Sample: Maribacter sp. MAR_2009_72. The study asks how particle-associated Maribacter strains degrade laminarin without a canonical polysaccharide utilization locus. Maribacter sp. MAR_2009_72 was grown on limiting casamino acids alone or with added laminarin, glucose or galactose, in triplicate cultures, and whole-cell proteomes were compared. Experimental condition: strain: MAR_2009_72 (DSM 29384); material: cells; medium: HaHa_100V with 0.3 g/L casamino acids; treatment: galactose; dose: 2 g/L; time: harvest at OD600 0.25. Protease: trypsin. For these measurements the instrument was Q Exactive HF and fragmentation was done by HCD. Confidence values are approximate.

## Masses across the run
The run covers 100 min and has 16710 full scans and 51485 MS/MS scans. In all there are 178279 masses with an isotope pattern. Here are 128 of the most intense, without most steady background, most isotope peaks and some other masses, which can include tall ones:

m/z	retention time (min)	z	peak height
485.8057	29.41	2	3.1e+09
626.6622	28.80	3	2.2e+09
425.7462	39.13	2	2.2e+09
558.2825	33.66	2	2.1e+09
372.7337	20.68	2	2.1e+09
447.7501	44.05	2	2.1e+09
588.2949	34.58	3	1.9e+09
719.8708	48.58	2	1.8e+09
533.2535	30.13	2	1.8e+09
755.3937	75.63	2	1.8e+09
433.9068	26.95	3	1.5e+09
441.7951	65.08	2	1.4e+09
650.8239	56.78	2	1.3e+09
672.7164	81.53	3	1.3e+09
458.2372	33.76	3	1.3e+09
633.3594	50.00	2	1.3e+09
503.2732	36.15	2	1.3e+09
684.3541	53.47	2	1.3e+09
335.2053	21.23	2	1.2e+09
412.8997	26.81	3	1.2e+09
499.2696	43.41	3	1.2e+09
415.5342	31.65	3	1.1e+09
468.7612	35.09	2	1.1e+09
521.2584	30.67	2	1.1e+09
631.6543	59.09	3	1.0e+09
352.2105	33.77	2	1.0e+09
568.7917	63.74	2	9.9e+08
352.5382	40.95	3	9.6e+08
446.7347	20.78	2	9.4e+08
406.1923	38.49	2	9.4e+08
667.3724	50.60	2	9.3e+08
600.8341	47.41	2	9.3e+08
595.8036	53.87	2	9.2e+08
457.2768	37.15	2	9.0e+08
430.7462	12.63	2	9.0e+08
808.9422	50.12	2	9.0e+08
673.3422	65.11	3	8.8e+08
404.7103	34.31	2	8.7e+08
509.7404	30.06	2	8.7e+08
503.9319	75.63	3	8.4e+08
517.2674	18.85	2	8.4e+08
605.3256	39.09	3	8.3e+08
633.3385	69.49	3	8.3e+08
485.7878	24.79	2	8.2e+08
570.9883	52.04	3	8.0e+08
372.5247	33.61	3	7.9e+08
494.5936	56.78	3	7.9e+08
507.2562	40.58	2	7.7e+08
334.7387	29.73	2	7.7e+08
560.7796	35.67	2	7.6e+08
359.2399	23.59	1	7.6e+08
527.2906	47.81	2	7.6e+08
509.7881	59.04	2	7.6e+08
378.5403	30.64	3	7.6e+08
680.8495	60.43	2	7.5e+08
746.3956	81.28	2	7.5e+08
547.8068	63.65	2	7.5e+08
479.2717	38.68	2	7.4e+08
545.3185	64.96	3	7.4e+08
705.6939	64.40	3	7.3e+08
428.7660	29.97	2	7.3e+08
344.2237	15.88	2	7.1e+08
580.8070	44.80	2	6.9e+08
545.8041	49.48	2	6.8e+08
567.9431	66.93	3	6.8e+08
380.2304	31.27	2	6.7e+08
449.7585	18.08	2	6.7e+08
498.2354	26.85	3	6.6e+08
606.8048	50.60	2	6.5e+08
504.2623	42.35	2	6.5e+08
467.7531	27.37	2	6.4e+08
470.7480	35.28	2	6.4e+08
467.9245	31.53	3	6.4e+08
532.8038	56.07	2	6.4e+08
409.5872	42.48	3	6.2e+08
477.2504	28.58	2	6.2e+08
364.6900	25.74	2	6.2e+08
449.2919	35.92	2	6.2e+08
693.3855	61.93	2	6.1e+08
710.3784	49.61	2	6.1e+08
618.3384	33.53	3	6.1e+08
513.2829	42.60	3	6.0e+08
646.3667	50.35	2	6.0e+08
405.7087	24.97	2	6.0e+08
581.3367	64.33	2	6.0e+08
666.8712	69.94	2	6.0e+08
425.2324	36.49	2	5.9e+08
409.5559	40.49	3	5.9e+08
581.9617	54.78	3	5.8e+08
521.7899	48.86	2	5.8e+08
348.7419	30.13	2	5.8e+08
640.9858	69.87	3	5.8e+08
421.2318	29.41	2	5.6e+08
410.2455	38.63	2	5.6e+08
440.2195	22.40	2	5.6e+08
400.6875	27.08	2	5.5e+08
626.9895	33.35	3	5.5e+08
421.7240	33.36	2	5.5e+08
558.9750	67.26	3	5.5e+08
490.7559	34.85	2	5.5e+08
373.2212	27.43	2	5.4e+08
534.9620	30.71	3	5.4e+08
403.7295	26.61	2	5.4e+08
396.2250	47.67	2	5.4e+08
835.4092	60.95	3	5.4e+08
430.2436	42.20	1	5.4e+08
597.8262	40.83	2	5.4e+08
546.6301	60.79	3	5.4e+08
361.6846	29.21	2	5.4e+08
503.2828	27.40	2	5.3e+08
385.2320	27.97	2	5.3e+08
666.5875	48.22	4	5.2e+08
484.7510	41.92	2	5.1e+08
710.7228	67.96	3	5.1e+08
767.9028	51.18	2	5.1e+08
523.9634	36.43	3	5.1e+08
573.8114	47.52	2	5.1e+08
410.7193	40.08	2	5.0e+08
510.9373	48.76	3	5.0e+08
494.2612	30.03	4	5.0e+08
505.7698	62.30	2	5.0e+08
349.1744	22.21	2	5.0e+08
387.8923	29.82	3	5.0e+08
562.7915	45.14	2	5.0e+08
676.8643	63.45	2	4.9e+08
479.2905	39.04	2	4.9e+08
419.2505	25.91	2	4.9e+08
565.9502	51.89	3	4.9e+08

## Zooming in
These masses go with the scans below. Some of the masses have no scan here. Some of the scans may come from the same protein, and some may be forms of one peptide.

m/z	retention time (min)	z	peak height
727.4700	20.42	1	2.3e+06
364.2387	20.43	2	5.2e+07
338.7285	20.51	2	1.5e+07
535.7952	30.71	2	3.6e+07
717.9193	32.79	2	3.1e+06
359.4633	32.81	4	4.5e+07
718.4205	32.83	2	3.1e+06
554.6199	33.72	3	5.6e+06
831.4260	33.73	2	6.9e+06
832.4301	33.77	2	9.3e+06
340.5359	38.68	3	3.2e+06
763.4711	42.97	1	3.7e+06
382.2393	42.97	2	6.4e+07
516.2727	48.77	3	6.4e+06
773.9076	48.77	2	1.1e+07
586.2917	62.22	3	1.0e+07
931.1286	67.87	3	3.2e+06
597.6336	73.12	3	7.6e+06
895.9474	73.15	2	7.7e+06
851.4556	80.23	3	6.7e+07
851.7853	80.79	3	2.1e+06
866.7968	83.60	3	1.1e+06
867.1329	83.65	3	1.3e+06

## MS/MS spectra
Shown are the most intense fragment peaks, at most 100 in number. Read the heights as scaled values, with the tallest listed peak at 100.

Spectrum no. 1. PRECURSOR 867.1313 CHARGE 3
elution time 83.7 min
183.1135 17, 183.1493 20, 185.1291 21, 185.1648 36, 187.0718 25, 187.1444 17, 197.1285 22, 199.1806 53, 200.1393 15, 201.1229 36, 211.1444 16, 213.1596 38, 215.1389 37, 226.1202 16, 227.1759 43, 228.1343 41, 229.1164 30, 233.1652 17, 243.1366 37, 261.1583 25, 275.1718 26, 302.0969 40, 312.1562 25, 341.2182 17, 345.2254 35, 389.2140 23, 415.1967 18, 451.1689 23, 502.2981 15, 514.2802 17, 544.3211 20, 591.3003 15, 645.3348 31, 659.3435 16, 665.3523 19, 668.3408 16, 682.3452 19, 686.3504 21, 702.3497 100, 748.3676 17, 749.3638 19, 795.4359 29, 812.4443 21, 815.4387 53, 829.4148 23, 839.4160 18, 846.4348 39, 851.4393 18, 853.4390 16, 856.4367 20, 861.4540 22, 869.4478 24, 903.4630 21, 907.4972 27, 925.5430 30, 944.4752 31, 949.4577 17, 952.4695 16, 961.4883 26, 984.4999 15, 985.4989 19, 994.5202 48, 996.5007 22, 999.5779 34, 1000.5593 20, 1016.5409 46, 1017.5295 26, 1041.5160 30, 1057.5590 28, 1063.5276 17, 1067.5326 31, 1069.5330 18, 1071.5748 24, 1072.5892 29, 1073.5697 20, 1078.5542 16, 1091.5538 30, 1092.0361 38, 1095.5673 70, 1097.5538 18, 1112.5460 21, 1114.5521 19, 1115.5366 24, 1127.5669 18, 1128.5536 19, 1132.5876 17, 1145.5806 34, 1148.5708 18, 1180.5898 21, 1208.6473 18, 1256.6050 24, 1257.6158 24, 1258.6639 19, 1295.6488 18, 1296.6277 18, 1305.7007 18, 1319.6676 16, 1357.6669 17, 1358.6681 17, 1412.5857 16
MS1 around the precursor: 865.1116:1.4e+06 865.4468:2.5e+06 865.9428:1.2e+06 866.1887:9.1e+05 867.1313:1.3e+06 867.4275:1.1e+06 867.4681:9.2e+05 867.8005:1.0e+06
Candidates, best first: {"LDWVLNQPVDIFVLELGANDGLR picked at isotope +3": "90%"}
Labelled peaks: 201.1229 a2 | 229.1164 b2 | 345.2254 y3 | 415.1967 b3 | 645.3348 y6 | 702.3497 y7 | 815.4387 y8 | 851.4393 b7-H2O | 869.4478 b7 | 944.4752 y9 | 1057.5590 y10 | 1180.5898 b10

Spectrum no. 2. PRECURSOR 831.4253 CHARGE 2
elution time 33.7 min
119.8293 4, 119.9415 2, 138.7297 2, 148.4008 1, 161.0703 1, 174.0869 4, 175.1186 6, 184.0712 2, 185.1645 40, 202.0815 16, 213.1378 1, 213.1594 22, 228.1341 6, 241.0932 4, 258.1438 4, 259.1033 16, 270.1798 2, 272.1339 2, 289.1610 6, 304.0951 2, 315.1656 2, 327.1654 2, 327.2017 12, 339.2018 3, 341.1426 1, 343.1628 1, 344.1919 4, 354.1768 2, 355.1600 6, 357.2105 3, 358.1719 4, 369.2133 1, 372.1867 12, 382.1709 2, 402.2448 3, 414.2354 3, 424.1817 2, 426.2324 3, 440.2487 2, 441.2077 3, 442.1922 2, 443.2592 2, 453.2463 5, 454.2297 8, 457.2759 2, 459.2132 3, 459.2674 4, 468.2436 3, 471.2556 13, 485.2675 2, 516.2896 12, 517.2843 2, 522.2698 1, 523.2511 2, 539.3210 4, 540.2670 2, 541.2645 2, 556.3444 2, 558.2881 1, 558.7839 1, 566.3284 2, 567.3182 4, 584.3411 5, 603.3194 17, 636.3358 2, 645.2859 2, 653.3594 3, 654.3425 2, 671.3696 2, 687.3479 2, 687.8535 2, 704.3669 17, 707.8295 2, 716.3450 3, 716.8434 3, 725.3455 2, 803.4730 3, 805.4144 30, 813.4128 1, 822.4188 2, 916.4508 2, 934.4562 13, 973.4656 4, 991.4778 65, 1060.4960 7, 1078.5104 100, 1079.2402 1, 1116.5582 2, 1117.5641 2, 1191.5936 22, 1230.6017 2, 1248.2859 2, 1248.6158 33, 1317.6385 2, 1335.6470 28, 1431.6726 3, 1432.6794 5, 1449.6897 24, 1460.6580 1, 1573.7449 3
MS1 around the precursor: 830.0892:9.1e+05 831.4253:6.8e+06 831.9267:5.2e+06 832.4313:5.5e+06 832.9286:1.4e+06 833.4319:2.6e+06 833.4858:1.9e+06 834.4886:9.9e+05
Candidates, best first: {"VINSGLSGETTSGGLNR": "99%"}
Labelled peaks: 174.0869 NS-CO internal | 175.1186 y1 | 184.0712 NS-H2O internal | 185.1645 a2 | 202.0815 NS internal | 213.1594 b2 | 228.1341 IN internal | 241.0932 NSG-H2O internal | 258.1438 SGL internal | 259.1033 NSG internal | 272.1339 y2-NH3 | 289.1610 y2 | 315.1656 INS internal | 327.2017 b3 | 372.1867 INSG internal | 402.2448 y3 | 414.2354 b4 | 443.2592 a5 | 453.2463 b5-H2O | 454.2297 b5-NH3 | 459.2674 y4 | 471.2556 b5 | 516.2896 y5 | 556.3444 a6 | 566.3284 b6-H2O | 567.3182 b6-NH3 | 584.3411 b6 | 603.3194 y6 | 653.3594 b7-H2O | 654.3425 b7-NH3 | 671.3696 b7 | 704.3669 y7 | 716.3450 y15-H2O 2+ | 716.8434 y15-H2O 2+ iso1 | 725.3455 y15 2+ | 805.4144 y8 | 822.4188 parent-H2O 2+ | 916.4508 y9-H2O | 934.4562 y9 | 973.4656 y10-H2O | 991.4778 y10 | 1060.4960 y11-H2O | 1078.5104 y11 | 1191.5936 y12 | 1230.6017 y13-H2O | 1248.6158 y13 | 1317.6385 y14-H2O | 1335.6470 y14 | 1431.6726 y15-H2O | 1432.6794 y15-H2O iso1 | 1449.6897 y15

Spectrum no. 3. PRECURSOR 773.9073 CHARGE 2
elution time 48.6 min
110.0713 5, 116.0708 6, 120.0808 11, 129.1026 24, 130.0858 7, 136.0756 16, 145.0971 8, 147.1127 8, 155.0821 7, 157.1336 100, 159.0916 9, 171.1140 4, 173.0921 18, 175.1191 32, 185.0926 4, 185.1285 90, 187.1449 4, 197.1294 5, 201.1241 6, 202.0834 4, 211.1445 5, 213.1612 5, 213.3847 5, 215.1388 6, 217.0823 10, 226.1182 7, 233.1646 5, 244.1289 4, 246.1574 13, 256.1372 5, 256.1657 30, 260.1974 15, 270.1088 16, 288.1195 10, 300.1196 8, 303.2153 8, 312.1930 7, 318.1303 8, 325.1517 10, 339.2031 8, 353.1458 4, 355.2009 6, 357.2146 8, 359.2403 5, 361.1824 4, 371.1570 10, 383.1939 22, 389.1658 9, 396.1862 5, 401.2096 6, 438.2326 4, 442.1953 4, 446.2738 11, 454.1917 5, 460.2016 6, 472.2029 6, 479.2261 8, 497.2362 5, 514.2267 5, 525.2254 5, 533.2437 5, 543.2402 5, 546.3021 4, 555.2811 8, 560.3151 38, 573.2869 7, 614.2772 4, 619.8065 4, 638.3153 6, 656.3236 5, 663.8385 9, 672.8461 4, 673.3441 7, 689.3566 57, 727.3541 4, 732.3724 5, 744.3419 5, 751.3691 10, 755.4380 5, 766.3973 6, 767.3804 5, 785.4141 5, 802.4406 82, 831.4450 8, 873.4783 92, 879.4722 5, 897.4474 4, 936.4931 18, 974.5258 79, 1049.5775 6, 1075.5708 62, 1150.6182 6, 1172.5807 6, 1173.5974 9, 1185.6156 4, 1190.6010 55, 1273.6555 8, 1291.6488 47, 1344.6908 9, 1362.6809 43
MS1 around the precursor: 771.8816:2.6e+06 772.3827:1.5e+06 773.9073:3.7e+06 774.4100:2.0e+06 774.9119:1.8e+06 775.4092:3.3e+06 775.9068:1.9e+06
Candidates, best first: {"AIATDTTALENSIAR": "99%"}
Labelled peaks: 145.0971 AT-CO internal | 155.0821 AT-H2O internal | 157.1336 a2 | 173.0921 AT internal | 175.1191 y1 | 185.1285 b2 | 201.1241 SI internal | 202.0834 NS internal | 217.0823 TD internal | 246.1574 y2 | 256.1657 b3 | 270.1088 ATD-H2O internal | 288.1195 ATD internal | 300.1196 TDT-H2O internal | 318.1303 TDT internal | 339.2031 b4-H2O | 357.2146 b4 | 359.2403 y3 | 389.1658 ATDT internal | 446.2738 y4 | 555.2811 b6-H2O | 560.3151 y5 | 573.2869 b6 | 656.3236 b7-H2O | 672.8461 y13-H2O 2+ | 673.3441 y13-H2O 2+ iso1 | 689.3566 y6 | 785.4141 y7-NH3 | 802.4406 y7 | 873.4783 y8 | 974.5258 y9 | 1075.5708 y10 | 1172.5807 y11-H2O | 1190.6010 y11 | 1291.6488 y12 | 1362.6809 y13

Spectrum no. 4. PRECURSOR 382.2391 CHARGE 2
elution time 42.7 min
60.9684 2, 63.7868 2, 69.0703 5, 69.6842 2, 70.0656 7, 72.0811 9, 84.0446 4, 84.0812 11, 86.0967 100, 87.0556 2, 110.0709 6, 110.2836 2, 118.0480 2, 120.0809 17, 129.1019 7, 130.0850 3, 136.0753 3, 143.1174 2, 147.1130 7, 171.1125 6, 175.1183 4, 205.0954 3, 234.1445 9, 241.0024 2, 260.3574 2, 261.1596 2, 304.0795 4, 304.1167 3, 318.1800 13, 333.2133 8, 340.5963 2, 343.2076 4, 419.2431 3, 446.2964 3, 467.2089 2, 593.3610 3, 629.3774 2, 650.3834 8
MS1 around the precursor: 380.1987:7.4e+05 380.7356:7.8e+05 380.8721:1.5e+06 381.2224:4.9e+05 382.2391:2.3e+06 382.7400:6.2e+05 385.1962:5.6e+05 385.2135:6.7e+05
Candidates, best first: {"IGFLVSK": "99%"}
Labelled peaks: 72.0811 immonium V | 84.0812 immonium K-NH3 | 86.0967 immonium L/I | 120.0809 immonium F | 129.1019 y1-H2O | 130.0850 y1-NH3 | 143.1174 a2 | 147.1130 y1 | 171.1125 b2 | 205.0954 GF internal | 234.1445 y2 | 261.1596 FL internal | 318.1800 b3 | 333.2133 y3 | 446.2964 y4 | 593.3610 y5 | 650.3834 y6

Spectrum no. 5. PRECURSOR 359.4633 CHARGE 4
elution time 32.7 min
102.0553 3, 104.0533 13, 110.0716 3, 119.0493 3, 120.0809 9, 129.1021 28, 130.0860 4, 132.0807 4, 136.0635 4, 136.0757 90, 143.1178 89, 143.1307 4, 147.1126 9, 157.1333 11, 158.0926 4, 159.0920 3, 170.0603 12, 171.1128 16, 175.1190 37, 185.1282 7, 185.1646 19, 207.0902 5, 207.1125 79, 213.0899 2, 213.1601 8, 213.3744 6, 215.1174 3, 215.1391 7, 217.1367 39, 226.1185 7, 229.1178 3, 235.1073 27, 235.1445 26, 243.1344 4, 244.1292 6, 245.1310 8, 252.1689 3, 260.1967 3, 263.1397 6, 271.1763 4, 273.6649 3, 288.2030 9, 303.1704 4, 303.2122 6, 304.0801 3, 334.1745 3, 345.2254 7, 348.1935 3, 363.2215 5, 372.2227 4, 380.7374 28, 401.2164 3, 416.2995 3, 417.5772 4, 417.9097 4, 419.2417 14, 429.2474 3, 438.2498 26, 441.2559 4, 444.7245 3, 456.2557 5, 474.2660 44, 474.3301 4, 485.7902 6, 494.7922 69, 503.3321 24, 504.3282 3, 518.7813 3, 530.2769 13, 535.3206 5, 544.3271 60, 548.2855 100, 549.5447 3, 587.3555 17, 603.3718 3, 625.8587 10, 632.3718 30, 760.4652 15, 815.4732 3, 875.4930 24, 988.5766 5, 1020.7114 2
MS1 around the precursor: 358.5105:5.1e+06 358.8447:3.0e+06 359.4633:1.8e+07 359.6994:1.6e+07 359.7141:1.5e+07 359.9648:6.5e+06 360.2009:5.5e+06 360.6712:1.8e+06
Candidates, best first: {"IAYVLDKESLKR": "99%"}
Labelled peaks: 102.0553 immonium E | 136.0757 immonium Y | 157.1333 a2 | 158.0926 y1-NH3 | 175.1190 y1 | 185.1282 b2 | 185.1646 VL-CO internal | 207.1125 AY-CO internal | 213.1601 VL internal | 229.1178 LD internal | 235.1073 AY internal | 235.1445 YV-CO internal | 244.1292 DK internal | 252.1689 y4 2+ | 263.1397 YV internal | 303.2122 y2 | 334.1745 AYV internal | 348.1935 b3 | 363.2215 y9 3+ | 372.2227 y6-NH3 2+ | 380.7374 y6 2+ | 416.2995 y3 | 417.5772 y10 3+ | 417.9097 y10 3+ iso1 | 429.2474 b4-H2O | 438.2498 y7 2+ | 441.2559 y11 3+ | 485.7902 y8-H2O 2+ | 494.7922 y8 2+ | 503.3321 y4 | 535.3206 y9-H2O 2+ | 544.3271 y9 2+ | 625.8587 y10 2+ | 632.3718 y5 | 760.4652 y6 | 875.4930 y7 | 988.5766 y8

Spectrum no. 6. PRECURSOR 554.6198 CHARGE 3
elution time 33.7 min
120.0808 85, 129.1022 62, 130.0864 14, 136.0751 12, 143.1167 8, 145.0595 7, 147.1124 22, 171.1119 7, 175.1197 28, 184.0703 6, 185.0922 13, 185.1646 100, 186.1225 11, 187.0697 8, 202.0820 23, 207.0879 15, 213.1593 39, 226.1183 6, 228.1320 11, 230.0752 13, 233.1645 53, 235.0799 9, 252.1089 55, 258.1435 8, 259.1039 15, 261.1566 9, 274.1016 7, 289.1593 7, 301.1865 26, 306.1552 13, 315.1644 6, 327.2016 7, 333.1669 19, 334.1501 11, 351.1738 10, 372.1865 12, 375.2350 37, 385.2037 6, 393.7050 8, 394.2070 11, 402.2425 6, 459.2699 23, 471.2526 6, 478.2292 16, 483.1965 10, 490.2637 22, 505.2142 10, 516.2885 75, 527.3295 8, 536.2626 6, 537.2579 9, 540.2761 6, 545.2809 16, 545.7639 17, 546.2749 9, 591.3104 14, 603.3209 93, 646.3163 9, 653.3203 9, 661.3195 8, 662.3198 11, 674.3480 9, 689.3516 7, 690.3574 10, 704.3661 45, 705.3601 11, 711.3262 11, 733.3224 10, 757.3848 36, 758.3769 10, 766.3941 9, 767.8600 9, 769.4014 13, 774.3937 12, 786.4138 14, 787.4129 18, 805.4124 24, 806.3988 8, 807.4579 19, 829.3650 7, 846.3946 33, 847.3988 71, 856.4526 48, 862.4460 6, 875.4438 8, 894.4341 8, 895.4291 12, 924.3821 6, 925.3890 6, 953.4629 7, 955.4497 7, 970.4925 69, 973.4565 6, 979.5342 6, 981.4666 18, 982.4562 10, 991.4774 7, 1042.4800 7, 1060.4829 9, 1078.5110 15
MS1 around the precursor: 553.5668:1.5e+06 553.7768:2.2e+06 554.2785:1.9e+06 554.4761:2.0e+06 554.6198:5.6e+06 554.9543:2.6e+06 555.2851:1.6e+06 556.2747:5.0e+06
The same neutral mass as scan 2, at another charge and at about the same time. Shared peaks include that scan's y3, y4, y5, y6, y7, y8, y10 and y11.
Candidates, best first: {"VINSGLSGETTSGGLNR": "99%"}
Labelled peaks: 175.1197 y1 | 184.0703 SGG-H2O internal | 185.1646 a2 | 202.0820 SGG internal | 213.1593 b2 | 228.1320 GGL internal | 258.1435 SGL internal | 259.1039 NSG internal | 274.1016 SGE internal | 289.1593 y2 | 315.1644 INS internal | 327.2016 b3 | 372.1865 INSG internal | 394.2070 y8-H2O 2+ | 402.2425 y3 | 459.2699 y4 | 471.2526 b5 | 516.2885 y5 | 603.3209 y6 | 704.3661 y7 | 787.4129 y8-H2O | 805.4124 y8 | 973.4565 y10-H2O | 991.4774 y10 | 1078.5110 y11

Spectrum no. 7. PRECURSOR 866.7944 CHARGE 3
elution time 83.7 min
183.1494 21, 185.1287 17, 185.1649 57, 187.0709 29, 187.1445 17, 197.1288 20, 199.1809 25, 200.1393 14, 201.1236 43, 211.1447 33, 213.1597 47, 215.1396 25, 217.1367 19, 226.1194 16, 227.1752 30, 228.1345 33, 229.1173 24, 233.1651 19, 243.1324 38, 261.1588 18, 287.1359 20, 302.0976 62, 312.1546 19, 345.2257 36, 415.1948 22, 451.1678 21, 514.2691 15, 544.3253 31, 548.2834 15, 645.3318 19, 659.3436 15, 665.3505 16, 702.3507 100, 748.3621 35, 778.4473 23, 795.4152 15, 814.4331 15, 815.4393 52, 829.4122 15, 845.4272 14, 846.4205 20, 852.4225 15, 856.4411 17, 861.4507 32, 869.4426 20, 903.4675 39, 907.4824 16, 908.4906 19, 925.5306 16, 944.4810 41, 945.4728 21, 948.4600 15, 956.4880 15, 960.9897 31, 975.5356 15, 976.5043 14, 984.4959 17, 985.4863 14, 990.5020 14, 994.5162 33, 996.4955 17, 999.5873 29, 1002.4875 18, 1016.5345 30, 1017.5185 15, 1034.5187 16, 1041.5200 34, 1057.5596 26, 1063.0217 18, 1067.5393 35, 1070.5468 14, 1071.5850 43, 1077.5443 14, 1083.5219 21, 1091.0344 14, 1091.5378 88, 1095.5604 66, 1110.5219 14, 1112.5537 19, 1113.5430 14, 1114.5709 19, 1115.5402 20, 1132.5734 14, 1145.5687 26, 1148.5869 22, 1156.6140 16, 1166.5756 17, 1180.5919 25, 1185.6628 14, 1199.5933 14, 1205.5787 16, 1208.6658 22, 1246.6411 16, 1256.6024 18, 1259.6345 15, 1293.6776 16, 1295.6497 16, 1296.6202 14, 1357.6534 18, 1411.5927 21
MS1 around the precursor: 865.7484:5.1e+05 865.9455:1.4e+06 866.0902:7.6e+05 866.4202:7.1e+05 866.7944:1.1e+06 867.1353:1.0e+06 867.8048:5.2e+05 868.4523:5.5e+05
Candidates, best first: {"LDWVLNQPVDIFVLELGANDGLR picked at isotope +2": "98%"}
Labelled peaks: 201.1236 a2 | 229.1173 b2 | 345.2257 y3 | 415.1948 b3 | 514.2691 b4 | 645.3318 y6 | 702.3507 y7 | 815.4393 y8 | 852.4225 b7-NH3 | 869.4426 b7 | 944.4810 y9 | 976.5043 y18-H2O 2+ | 1057.5596 y10 | 1156.6140 y11 | 1180.5919 b10 | 1293.6776 b11

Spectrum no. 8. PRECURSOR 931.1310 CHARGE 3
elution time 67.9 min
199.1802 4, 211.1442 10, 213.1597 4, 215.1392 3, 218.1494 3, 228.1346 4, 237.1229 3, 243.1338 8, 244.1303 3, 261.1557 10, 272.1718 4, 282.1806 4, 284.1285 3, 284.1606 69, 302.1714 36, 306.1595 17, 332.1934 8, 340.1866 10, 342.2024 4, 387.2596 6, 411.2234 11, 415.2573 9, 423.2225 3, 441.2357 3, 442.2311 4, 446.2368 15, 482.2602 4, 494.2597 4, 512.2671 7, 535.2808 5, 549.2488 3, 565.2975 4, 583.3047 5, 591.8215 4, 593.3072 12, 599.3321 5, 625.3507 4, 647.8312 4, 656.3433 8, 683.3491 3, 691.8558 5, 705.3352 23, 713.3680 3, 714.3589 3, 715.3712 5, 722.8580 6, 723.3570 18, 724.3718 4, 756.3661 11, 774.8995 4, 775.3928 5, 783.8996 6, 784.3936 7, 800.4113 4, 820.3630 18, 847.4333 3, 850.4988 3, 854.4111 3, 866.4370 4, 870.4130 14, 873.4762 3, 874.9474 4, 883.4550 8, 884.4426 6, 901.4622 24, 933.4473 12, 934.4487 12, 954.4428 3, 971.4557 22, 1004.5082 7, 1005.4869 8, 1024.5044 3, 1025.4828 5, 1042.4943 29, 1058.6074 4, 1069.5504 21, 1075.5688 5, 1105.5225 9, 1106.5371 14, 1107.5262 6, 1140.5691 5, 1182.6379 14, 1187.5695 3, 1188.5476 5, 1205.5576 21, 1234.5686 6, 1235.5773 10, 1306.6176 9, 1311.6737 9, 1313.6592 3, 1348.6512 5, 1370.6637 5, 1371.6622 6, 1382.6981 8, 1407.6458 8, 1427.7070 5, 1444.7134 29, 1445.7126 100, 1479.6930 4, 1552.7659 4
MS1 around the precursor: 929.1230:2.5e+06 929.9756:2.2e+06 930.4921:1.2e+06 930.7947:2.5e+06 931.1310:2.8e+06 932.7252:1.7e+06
Candidates, best first: {"KIDELNSTPALEATTYATNYFNANK picked at isotope +2": "99%"}
Labelled peaks: 244.1303 y2-NH3 | 261.1557 y2 | 282.1806 PAL internal | 332.1934 y3 | 340.1866 b3-NH3 | 411.2234 PALE internal | 442.2311 b8-H2O 2+ | 446.2368 y4 | 482.2602 PALEA internal | 535.2808 b10 2+ | 583.3047 b11-NH3 2+ | 591.8215 b11 2+ | 593.3072 y5 | 599.3321 b5 | 647.8312 b12-NH3 2+ | 656.3433 b12 2+ | 683.3491 b13-NH3 2+ | 691.8558 b13 2+ | 756.3661 y6 | 783.8996 b15-H2O 2+ | 784.3936 b15-NH3 2+ | 800.4113 b7 | 870.4130 y7 | 883.4550 b8-H2O | 884.4426 b8-NH3 | 901.4622 b8 | 954.4428 y8-NH3 | 971.4557 y8 | 1025.4828 y9-NH3 | 1042.4943 y9 | 1069.5504 b10 | 1182.6379 b11 | 1188.5476 y10-NH3 | 1205.5576 y10 | 1306.6176 y11 | 1311.6737 b12 | 1382.6981 b13 | 1407.6458 y12

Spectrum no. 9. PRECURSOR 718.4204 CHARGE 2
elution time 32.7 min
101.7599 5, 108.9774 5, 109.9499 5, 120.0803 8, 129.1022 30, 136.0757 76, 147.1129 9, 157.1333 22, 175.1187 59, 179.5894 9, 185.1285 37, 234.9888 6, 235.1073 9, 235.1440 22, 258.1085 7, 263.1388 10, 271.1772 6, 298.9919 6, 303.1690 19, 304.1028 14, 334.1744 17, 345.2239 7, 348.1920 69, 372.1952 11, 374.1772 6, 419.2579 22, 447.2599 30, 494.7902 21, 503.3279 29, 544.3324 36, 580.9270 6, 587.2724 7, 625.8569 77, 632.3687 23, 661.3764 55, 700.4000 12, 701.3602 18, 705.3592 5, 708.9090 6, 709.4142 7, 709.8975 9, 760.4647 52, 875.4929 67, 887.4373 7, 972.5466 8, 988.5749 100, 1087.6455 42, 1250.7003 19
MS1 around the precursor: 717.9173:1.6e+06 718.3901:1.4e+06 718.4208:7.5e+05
Candidates, best first: {"IAYVLDKESLKR picked at isotope +1": "99%"}
Labelled peaks: 136.0757 immonium Y | 157.1333 a2 | 175.1187 y1 | 185.1285 b2 | 235.1073 AY internal | 235.1440 YV-CO internal | 263.1388 YV internal | 334.1744 AYV internal | 348.1920 b3 | 447.2599 b4 | 494.7902 y8 2+ | 503.3279 y4 | 544.3324 y9 2+ | 625.8569 y10 2+ | 632.3687 y5 | 661.3764 y11 2+ | 708.9090 parent-H2O 2+ | 709.4142 parent-NH3 2+ | 760.4647 y6 | 875.4929 y7 | 988.5749 y8 | 1087.6455 y9 | 1250.7003 y10

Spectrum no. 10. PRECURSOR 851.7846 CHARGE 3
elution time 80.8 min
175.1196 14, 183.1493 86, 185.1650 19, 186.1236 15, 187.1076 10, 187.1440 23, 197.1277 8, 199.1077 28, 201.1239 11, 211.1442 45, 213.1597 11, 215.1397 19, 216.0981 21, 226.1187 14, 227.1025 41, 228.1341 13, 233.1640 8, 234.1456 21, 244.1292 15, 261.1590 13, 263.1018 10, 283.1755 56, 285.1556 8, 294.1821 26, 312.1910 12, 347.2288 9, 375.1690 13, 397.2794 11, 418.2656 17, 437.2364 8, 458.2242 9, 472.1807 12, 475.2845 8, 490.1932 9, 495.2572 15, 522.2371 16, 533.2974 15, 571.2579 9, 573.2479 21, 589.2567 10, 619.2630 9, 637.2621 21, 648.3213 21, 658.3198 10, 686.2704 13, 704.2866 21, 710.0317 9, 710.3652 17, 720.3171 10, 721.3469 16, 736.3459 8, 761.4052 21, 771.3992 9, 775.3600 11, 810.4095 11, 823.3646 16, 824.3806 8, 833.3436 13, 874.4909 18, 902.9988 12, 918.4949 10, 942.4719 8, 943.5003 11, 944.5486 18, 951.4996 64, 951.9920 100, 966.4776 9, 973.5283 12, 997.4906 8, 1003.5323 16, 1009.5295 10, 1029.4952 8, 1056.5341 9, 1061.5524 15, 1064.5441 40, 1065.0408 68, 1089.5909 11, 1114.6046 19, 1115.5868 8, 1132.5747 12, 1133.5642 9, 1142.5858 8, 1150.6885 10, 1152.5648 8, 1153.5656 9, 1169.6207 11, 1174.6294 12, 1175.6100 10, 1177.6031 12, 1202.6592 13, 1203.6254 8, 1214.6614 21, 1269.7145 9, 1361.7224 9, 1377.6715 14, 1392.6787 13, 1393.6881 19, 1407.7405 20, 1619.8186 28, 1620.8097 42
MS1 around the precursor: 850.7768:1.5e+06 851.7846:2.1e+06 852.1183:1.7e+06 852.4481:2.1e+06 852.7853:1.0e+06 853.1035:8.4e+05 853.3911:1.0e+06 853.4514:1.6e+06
Candidates, best first: {"LTPLPEPGKPDYIQELIDDALSK picked at isotope +1": "50%", "LTPLPEPGKPDYIQ[Deamidated]ELIDDALSK": "35%"}
A deamidated peptide is hard to tell from a heavier isotope of the unmodified one.
Labelled peaks for the first candidate: 187.1440 a2 | 197.1277 b2-H2O | 201.1239 y4-NH3 2+ | 215.1397 b2 | 234.1456 y2 | 283.1755 PGK internal | 294.1821 b3-H2O | 312.1910 b3 | 347.2288 y3 | 418.2656 y4 | 495.2572 PGKPD internal | 533.2974 y5 | 648.3213 y6 | 658.3198 PGKPDY internal | 761.4052 y7 | 810.4095 y14 2+ | 874.4909 y8 | 951.4996 y17 2+ | 1003.5323 y9 | 1064.5441 y19 2+ | 1065.0408 y19 2+ iso1 | 1169.6207 y21 2+ | 1203.6254 b22 2+ | 1407.7405 y12 | 1619.8186 y14 | 1620.8097 y14 iso1

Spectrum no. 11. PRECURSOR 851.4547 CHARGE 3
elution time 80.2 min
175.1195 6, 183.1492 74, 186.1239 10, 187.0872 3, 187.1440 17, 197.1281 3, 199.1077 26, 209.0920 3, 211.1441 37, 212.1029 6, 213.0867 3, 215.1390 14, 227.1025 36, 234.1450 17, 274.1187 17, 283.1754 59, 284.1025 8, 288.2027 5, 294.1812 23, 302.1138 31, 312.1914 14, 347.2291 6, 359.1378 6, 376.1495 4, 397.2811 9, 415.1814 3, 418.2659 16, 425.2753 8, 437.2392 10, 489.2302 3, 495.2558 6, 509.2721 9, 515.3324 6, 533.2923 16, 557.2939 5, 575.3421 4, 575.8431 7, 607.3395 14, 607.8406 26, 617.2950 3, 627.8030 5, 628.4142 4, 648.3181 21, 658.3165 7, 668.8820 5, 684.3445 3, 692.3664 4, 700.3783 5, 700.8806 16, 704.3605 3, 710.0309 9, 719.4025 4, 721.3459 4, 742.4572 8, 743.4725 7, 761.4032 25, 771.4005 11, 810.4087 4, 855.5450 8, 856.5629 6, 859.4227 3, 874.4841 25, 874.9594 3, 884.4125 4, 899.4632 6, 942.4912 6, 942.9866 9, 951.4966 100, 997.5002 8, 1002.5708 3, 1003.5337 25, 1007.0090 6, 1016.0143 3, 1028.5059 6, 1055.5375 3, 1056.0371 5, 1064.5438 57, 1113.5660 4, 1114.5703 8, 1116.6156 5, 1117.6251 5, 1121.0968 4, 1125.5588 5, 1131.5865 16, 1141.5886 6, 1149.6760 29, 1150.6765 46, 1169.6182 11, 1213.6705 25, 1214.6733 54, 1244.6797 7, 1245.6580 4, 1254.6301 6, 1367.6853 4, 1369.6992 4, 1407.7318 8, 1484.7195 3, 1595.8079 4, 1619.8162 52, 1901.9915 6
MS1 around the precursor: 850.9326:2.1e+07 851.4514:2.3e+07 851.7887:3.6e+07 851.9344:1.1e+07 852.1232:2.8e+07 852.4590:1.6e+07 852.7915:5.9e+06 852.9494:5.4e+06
Candidates, best first: {"LTPLPEPGKPDYIQELIDDALSK": "99%"}
Labelled peaks: 183.1492 PL-CO internal | 186.1239 GK internal | 187.1440 a2 | 197.1281 b2-H2O | 199.1077 TP internal | 209.0920 PE-H2O internal | 211.1441 PL internal | 213.0867 PD internal | 215.1390 b2 | 227.1025 PE internal | 234.1450 y2 | 283.1754 PGK internal | 294.1812 b3-H2O | 312.1914 b3 | 347.2291 y3 | 376.1495 PDY internal | 397.2811 a4 | 415.1814 IDDA internal | 418.2659 y4 | 425.2753 b4 | 437.2392 PLPE internal | 495.2558 PGKPD internal | 509.2721 PEPGK internal | 533.2923 y5 | 557.2939 y10-H2O 2+ | 617.2950 PDYIQ internal | 648.3181 y6 | 658.3165 PGKPDY internal | 761.4032 y7 | 810.4087 y14 2+ | 874.4841 y8 | 942.4912 y17-H2O 2+ | 942.9866 y17-NH3 2+ | 951.4966 y17 2+ | 1003.5337 y9 | 1007.0090 y18-H2O 2+ | 1016.0143 y18 2+ | 1055.5375 y19-H2O 2+ | 1056.0371 y19-NH3 2+ | 1064.5438 y19 2+ | 1113.5660 y10-H2O | 1114.5703 y10-NH3 | 1121.0968 y20 2+ | 1131.5865 y10 | 1169.6182 y21 2+ | 1244.6797 y11 | 1407.7318 y12 | 1619.8162 y14 | 1901.9915 y17

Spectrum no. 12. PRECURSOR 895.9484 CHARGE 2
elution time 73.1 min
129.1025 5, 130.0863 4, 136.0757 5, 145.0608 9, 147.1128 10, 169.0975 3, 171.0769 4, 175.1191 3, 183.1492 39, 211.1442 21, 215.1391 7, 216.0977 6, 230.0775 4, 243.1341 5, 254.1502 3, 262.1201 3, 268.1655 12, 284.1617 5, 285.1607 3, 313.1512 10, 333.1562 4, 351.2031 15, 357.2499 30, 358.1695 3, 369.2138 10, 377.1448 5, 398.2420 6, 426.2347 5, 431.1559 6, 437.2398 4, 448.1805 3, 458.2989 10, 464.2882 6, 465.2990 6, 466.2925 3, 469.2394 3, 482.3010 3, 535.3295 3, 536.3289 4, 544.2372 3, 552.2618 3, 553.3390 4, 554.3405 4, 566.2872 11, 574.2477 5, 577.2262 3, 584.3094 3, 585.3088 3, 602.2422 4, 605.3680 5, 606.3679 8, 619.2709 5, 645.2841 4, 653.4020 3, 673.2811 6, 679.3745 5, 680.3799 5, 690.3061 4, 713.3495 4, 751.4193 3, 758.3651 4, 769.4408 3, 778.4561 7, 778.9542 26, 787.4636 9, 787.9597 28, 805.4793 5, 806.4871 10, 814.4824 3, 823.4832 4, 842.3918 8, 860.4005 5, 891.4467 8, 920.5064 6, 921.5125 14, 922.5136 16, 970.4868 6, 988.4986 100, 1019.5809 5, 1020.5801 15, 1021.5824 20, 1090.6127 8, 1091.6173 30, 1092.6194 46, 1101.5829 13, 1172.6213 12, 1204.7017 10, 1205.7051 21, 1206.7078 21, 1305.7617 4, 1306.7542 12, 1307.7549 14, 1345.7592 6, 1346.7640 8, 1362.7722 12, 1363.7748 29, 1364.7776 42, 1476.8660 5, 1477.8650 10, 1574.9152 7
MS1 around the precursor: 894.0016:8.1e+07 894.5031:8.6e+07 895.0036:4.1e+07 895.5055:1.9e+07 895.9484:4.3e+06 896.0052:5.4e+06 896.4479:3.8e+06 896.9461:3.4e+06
Candidates, best first: {"LEDNFALPPIEEFEK": "99%"}
Labelled peaks: 129.1025 y1-H2O | 130.0863 y1-NH3 | 147.1128 y1 | 215.1391 a2 | 243.1341 b2 | 552.2618 y4 | 602.2422 b5-NH3 | 619.2709 b5 | 673.2811 b6-NH3 | 690.3061 b6 | 891.4467 y7 | 970.4868 y8-H2O | 988.4986 y8 | 1101.5829 y9 | 1172.6213 y10

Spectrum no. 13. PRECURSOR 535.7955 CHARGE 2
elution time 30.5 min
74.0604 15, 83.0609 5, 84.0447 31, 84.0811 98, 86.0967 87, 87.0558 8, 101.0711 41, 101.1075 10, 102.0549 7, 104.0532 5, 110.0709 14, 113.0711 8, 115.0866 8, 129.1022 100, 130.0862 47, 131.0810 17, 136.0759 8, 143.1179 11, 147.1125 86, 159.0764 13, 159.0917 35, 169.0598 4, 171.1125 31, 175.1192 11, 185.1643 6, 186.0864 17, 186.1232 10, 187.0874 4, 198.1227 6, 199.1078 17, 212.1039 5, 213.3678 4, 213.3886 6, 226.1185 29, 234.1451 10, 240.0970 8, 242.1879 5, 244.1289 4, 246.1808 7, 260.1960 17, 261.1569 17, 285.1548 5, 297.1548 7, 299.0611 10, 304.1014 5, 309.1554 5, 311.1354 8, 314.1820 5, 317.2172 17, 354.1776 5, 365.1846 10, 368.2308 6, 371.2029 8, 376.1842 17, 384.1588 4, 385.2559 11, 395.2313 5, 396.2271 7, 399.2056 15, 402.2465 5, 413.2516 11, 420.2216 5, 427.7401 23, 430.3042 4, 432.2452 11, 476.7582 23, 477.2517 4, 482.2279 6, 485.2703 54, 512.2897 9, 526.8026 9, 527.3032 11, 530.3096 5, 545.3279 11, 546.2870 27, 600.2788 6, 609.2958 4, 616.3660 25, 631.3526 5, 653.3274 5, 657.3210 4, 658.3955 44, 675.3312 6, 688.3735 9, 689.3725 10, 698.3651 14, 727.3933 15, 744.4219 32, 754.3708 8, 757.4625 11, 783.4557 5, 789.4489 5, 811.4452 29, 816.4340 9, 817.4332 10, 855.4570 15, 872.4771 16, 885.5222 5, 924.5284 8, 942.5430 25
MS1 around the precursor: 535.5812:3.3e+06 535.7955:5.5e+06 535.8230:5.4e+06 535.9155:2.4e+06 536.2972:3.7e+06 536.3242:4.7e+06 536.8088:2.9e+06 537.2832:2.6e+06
Candidates, best first: {"TPQQALDAVK": "99%"}
Labelled peaks: 74.0604 a1 | 84.0447 immonium Q-NH3 | 84.0811 immonium K-NH3 | 86.0967 immonium L/I | 101.0711 immonium Q | 101.1075 immonium K | 129.1022 y1-H2O | 130.0862 y1-NH3 | 147.1125 y1 | 171.1125 a2 | 199.1078 b2 | 246.1808 y2 | 309.1554 b3-H2O | 317.2172 y3 | 354.1776 PQQ internal | 427.7401 y8-H2O 2+ | 432.2452 y4 | 476.7582 y9-NH3 2+ | 485.2703 y9 2+ | 545.3279 y5 | 616.3660 y6 | 653.3274 PQQALD internal | 727.3933 y7-NH3 | 744.4219 y7 | 754.3708 b7 | 855.4570 y8-NH3 | 872.4771 y8
Likely co-fragmented peptide: KGQVPMGLIK, charge 2, m/z 535.82; its peaks: 186.1232 b2 | 260.1960 y2 | 314.1820 b3 | 413.2516 b4 | 430.3042 y4 | 658.3955 y6 | 698.3651 b7 | 757.4625 y7 | 811.4452 b8 | 885.5222 y8 | 924.5284 b9 | 942.5430 y9

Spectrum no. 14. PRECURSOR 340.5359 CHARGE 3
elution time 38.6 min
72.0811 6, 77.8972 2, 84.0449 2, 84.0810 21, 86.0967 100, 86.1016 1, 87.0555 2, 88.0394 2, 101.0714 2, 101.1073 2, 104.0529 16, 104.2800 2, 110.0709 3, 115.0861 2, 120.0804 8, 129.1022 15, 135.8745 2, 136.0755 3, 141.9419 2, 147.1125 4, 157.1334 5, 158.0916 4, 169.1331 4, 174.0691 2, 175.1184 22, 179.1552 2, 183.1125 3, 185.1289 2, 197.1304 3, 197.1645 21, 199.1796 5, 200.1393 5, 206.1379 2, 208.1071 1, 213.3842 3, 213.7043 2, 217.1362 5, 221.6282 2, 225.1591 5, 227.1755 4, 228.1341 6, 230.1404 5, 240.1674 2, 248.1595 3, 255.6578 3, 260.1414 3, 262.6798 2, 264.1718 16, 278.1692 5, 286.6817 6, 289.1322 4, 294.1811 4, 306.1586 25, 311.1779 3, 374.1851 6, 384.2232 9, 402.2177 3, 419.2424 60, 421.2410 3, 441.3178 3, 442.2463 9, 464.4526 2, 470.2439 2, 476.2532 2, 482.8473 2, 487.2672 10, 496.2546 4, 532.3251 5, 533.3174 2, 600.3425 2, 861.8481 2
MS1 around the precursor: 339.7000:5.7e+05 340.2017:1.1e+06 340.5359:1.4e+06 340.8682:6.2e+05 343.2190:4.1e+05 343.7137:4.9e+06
Candidates, best first: {"MKNLLLMR picked at isotope +1": "98%"}
Labelled peaks: 84.0810 immonium K-NH3 | 86.0967 immonium L/I | 87.0555 immonium N | 101.1073 immonium K | 104.0529 immonium M | 158.0916 y1-NH3 | 175.1184 y1 | 199.1796 LL-CO internal | 200.1393 NL-CO internal | 227.1755 LL internal | 228.1341 NL internal | 260.1414 b2 | 289.1322 y2-NH3 | 306.1586 y2 | 374.1851 b3 | 402.2177 y3-NH3 | 419.2424 y3 | 470.2439 b4-NH3 | 487.2672 b4 | 532.3251 y4

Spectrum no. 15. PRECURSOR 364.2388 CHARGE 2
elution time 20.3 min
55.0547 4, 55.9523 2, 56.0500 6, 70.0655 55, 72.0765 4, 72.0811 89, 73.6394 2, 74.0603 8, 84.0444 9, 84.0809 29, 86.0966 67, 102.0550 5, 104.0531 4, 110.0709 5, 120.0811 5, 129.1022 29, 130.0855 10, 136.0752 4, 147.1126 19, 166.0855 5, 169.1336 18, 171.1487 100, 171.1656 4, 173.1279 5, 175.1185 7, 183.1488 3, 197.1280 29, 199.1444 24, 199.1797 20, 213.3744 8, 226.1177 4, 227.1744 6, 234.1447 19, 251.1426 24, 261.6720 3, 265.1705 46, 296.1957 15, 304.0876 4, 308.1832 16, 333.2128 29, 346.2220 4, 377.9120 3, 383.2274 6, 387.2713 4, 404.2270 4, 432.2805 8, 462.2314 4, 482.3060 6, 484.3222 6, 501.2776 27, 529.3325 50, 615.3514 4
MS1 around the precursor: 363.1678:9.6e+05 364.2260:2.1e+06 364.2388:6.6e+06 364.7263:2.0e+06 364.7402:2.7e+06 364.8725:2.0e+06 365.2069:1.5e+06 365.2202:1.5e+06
Candidates, best first: {"VVPVVSK": "99%"}
Labelled peaks: 70.0655 immonium P | 72.0811 immonium V | 84.0809 immonium K-NH3 | 129.1022 y1-H2O | 130.0855 y1-NH3 | 147.1126 y1 | 169.1336 VP-CO internal | 171.1487 a2 | 197.1280 VP internal | 199.1444 b2 | 234.1447 y2 | 265.1705 y5 2+ | 296.1957 b3 | 333.2128 y3 | 383.2274 PVVS internal | 432.2805 y4 | 529.3325 y5

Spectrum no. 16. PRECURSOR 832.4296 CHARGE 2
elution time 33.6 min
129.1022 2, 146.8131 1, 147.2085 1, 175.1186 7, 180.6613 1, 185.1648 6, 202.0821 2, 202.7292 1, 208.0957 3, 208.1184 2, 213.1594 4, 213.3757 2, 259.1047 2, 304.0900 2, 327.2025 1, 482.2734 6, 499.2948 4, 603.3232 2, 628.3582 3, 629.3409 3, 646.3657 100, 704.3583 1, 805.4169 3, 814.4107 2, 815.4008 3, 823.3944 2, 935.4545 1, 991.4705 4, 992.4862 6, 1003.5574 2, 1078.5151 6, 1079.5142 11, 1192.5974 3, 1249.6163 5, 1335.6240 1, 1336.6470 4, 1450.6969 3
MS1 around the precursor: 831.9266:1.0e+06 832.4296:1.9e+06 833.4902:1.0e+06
Candidates, best first: {"VINSGLSGETTSGGLNR picked at isotope +2": "99%"}
Labelled peaks: 175.1186 y1 | 185.1648 a2 | 213.1594 b2 | 327.2025 b3 | 603.3232 y6 | 704.3583 y7 | 805.4169 y8 | 991.4705 y10 | 1078.5151 y11 | 1079.5142 y11 iso1 | 1335.6240 y14

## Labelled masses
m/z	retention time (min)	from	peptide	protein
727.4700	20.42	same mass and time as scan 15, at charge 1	VVPVVSK	Aminotransferase (A0ABY0U424)
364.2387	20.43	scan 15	VVPVVSK	Aminotransferase (A0ABY0U424)
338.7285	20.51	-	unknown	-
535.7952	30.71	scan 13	TPQQALDAVK	Aminotransferase (A0ABY0U424)
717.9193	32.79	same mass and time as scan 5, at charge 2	IAYVLDKESLKR	Aminotransferase (A0ABY0U424)
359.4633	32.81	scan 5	IAYVLDKESLKR	Aminotransferase (A0ABY0U424)
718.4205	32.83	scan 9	IAYVLDKESLKR picked at isotope +1	Aminotransferase (A0ABY0U424)
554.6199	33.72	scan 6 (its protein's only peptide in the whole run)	VINSGLSGETTSGGLNR	Acyl-CoA thioesterase-1 (A0A1H4PKD0) (rests on one peptide)
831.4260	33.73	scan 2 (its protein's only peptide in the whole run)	VINSGLSGETTSGGLNR	Acyl-CoA thioesterase-1 (A0A1H4PKD0) (rests on one peptide)
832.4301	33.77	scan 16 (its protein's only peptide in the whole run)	VINSGLSGETTSGGLNR picked at isotope +2	Acyl-CoA thioesterase-1 (A0A1H4PKD0) (rests on one peptide)
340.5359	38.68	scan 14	MKNLLLMR picked at isotope +1	-
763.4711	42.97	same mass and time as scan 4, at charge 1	IGFLVSK	a variant or close relative of Aminotransferase (A0ABY0U424)
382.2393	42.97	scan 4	IGFLVSK	a variant or close relative of Aminotransferase (A0ABY0U424)
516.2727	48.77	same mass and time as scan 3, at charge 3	AIATDTTALENSIAR	-
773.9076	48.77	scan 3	AIATDTTALENSIAR	-
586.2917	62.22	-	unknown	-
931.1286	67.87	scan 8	KIDELNSTPALEATTYATNYFNANK picked at isotope +2	-
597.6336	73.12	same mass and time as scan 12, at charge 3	LEDNFALPPIEEFEK	Aminotransferase (A0ABY0U424)
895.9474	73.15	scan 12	LEDNFALPPIEEFEK	Aminotransferase (A0ABY0U424)
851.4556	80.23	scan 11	LTPLPEPGKPDYIQELIDDALSK	-
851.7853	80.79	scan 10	LTPLPEPGKPDYIQELIDDALSK picked at isotope +1 (uncertain)	-
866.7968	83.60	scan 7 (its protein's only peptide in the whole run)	LDWVLNQPVDIFVLELGANDGLR picked at isotope +2	Acyl-CoA thioesterase-1 (A0A1H4PKD0) (rests on one peptide)
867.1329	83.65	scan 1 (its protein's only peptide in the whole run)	LDWVLNQPVDIFVLELGANDGLR picked at isotope +3	Acyl-CoA thioesterase-1 (A0A1H4PKD0) (rests on one peptide)

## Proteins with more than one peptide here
- Scans 1, 2, 6, 7 and 16: 2 peptides of Acyl-CoA thioesterase-1 (SAMN05192540_2295, A0A1H4PKD0, Maribacter dokdonensis). These scans cover residues 86-125 of its 246 residues.
- Scans 4, 5, 9, 12, 13 and 15: 5 peptides of Aminotransferase (SAMN05192545_0450, A0ABY0U424, Maribacter dokdonensis) or of its close relatives.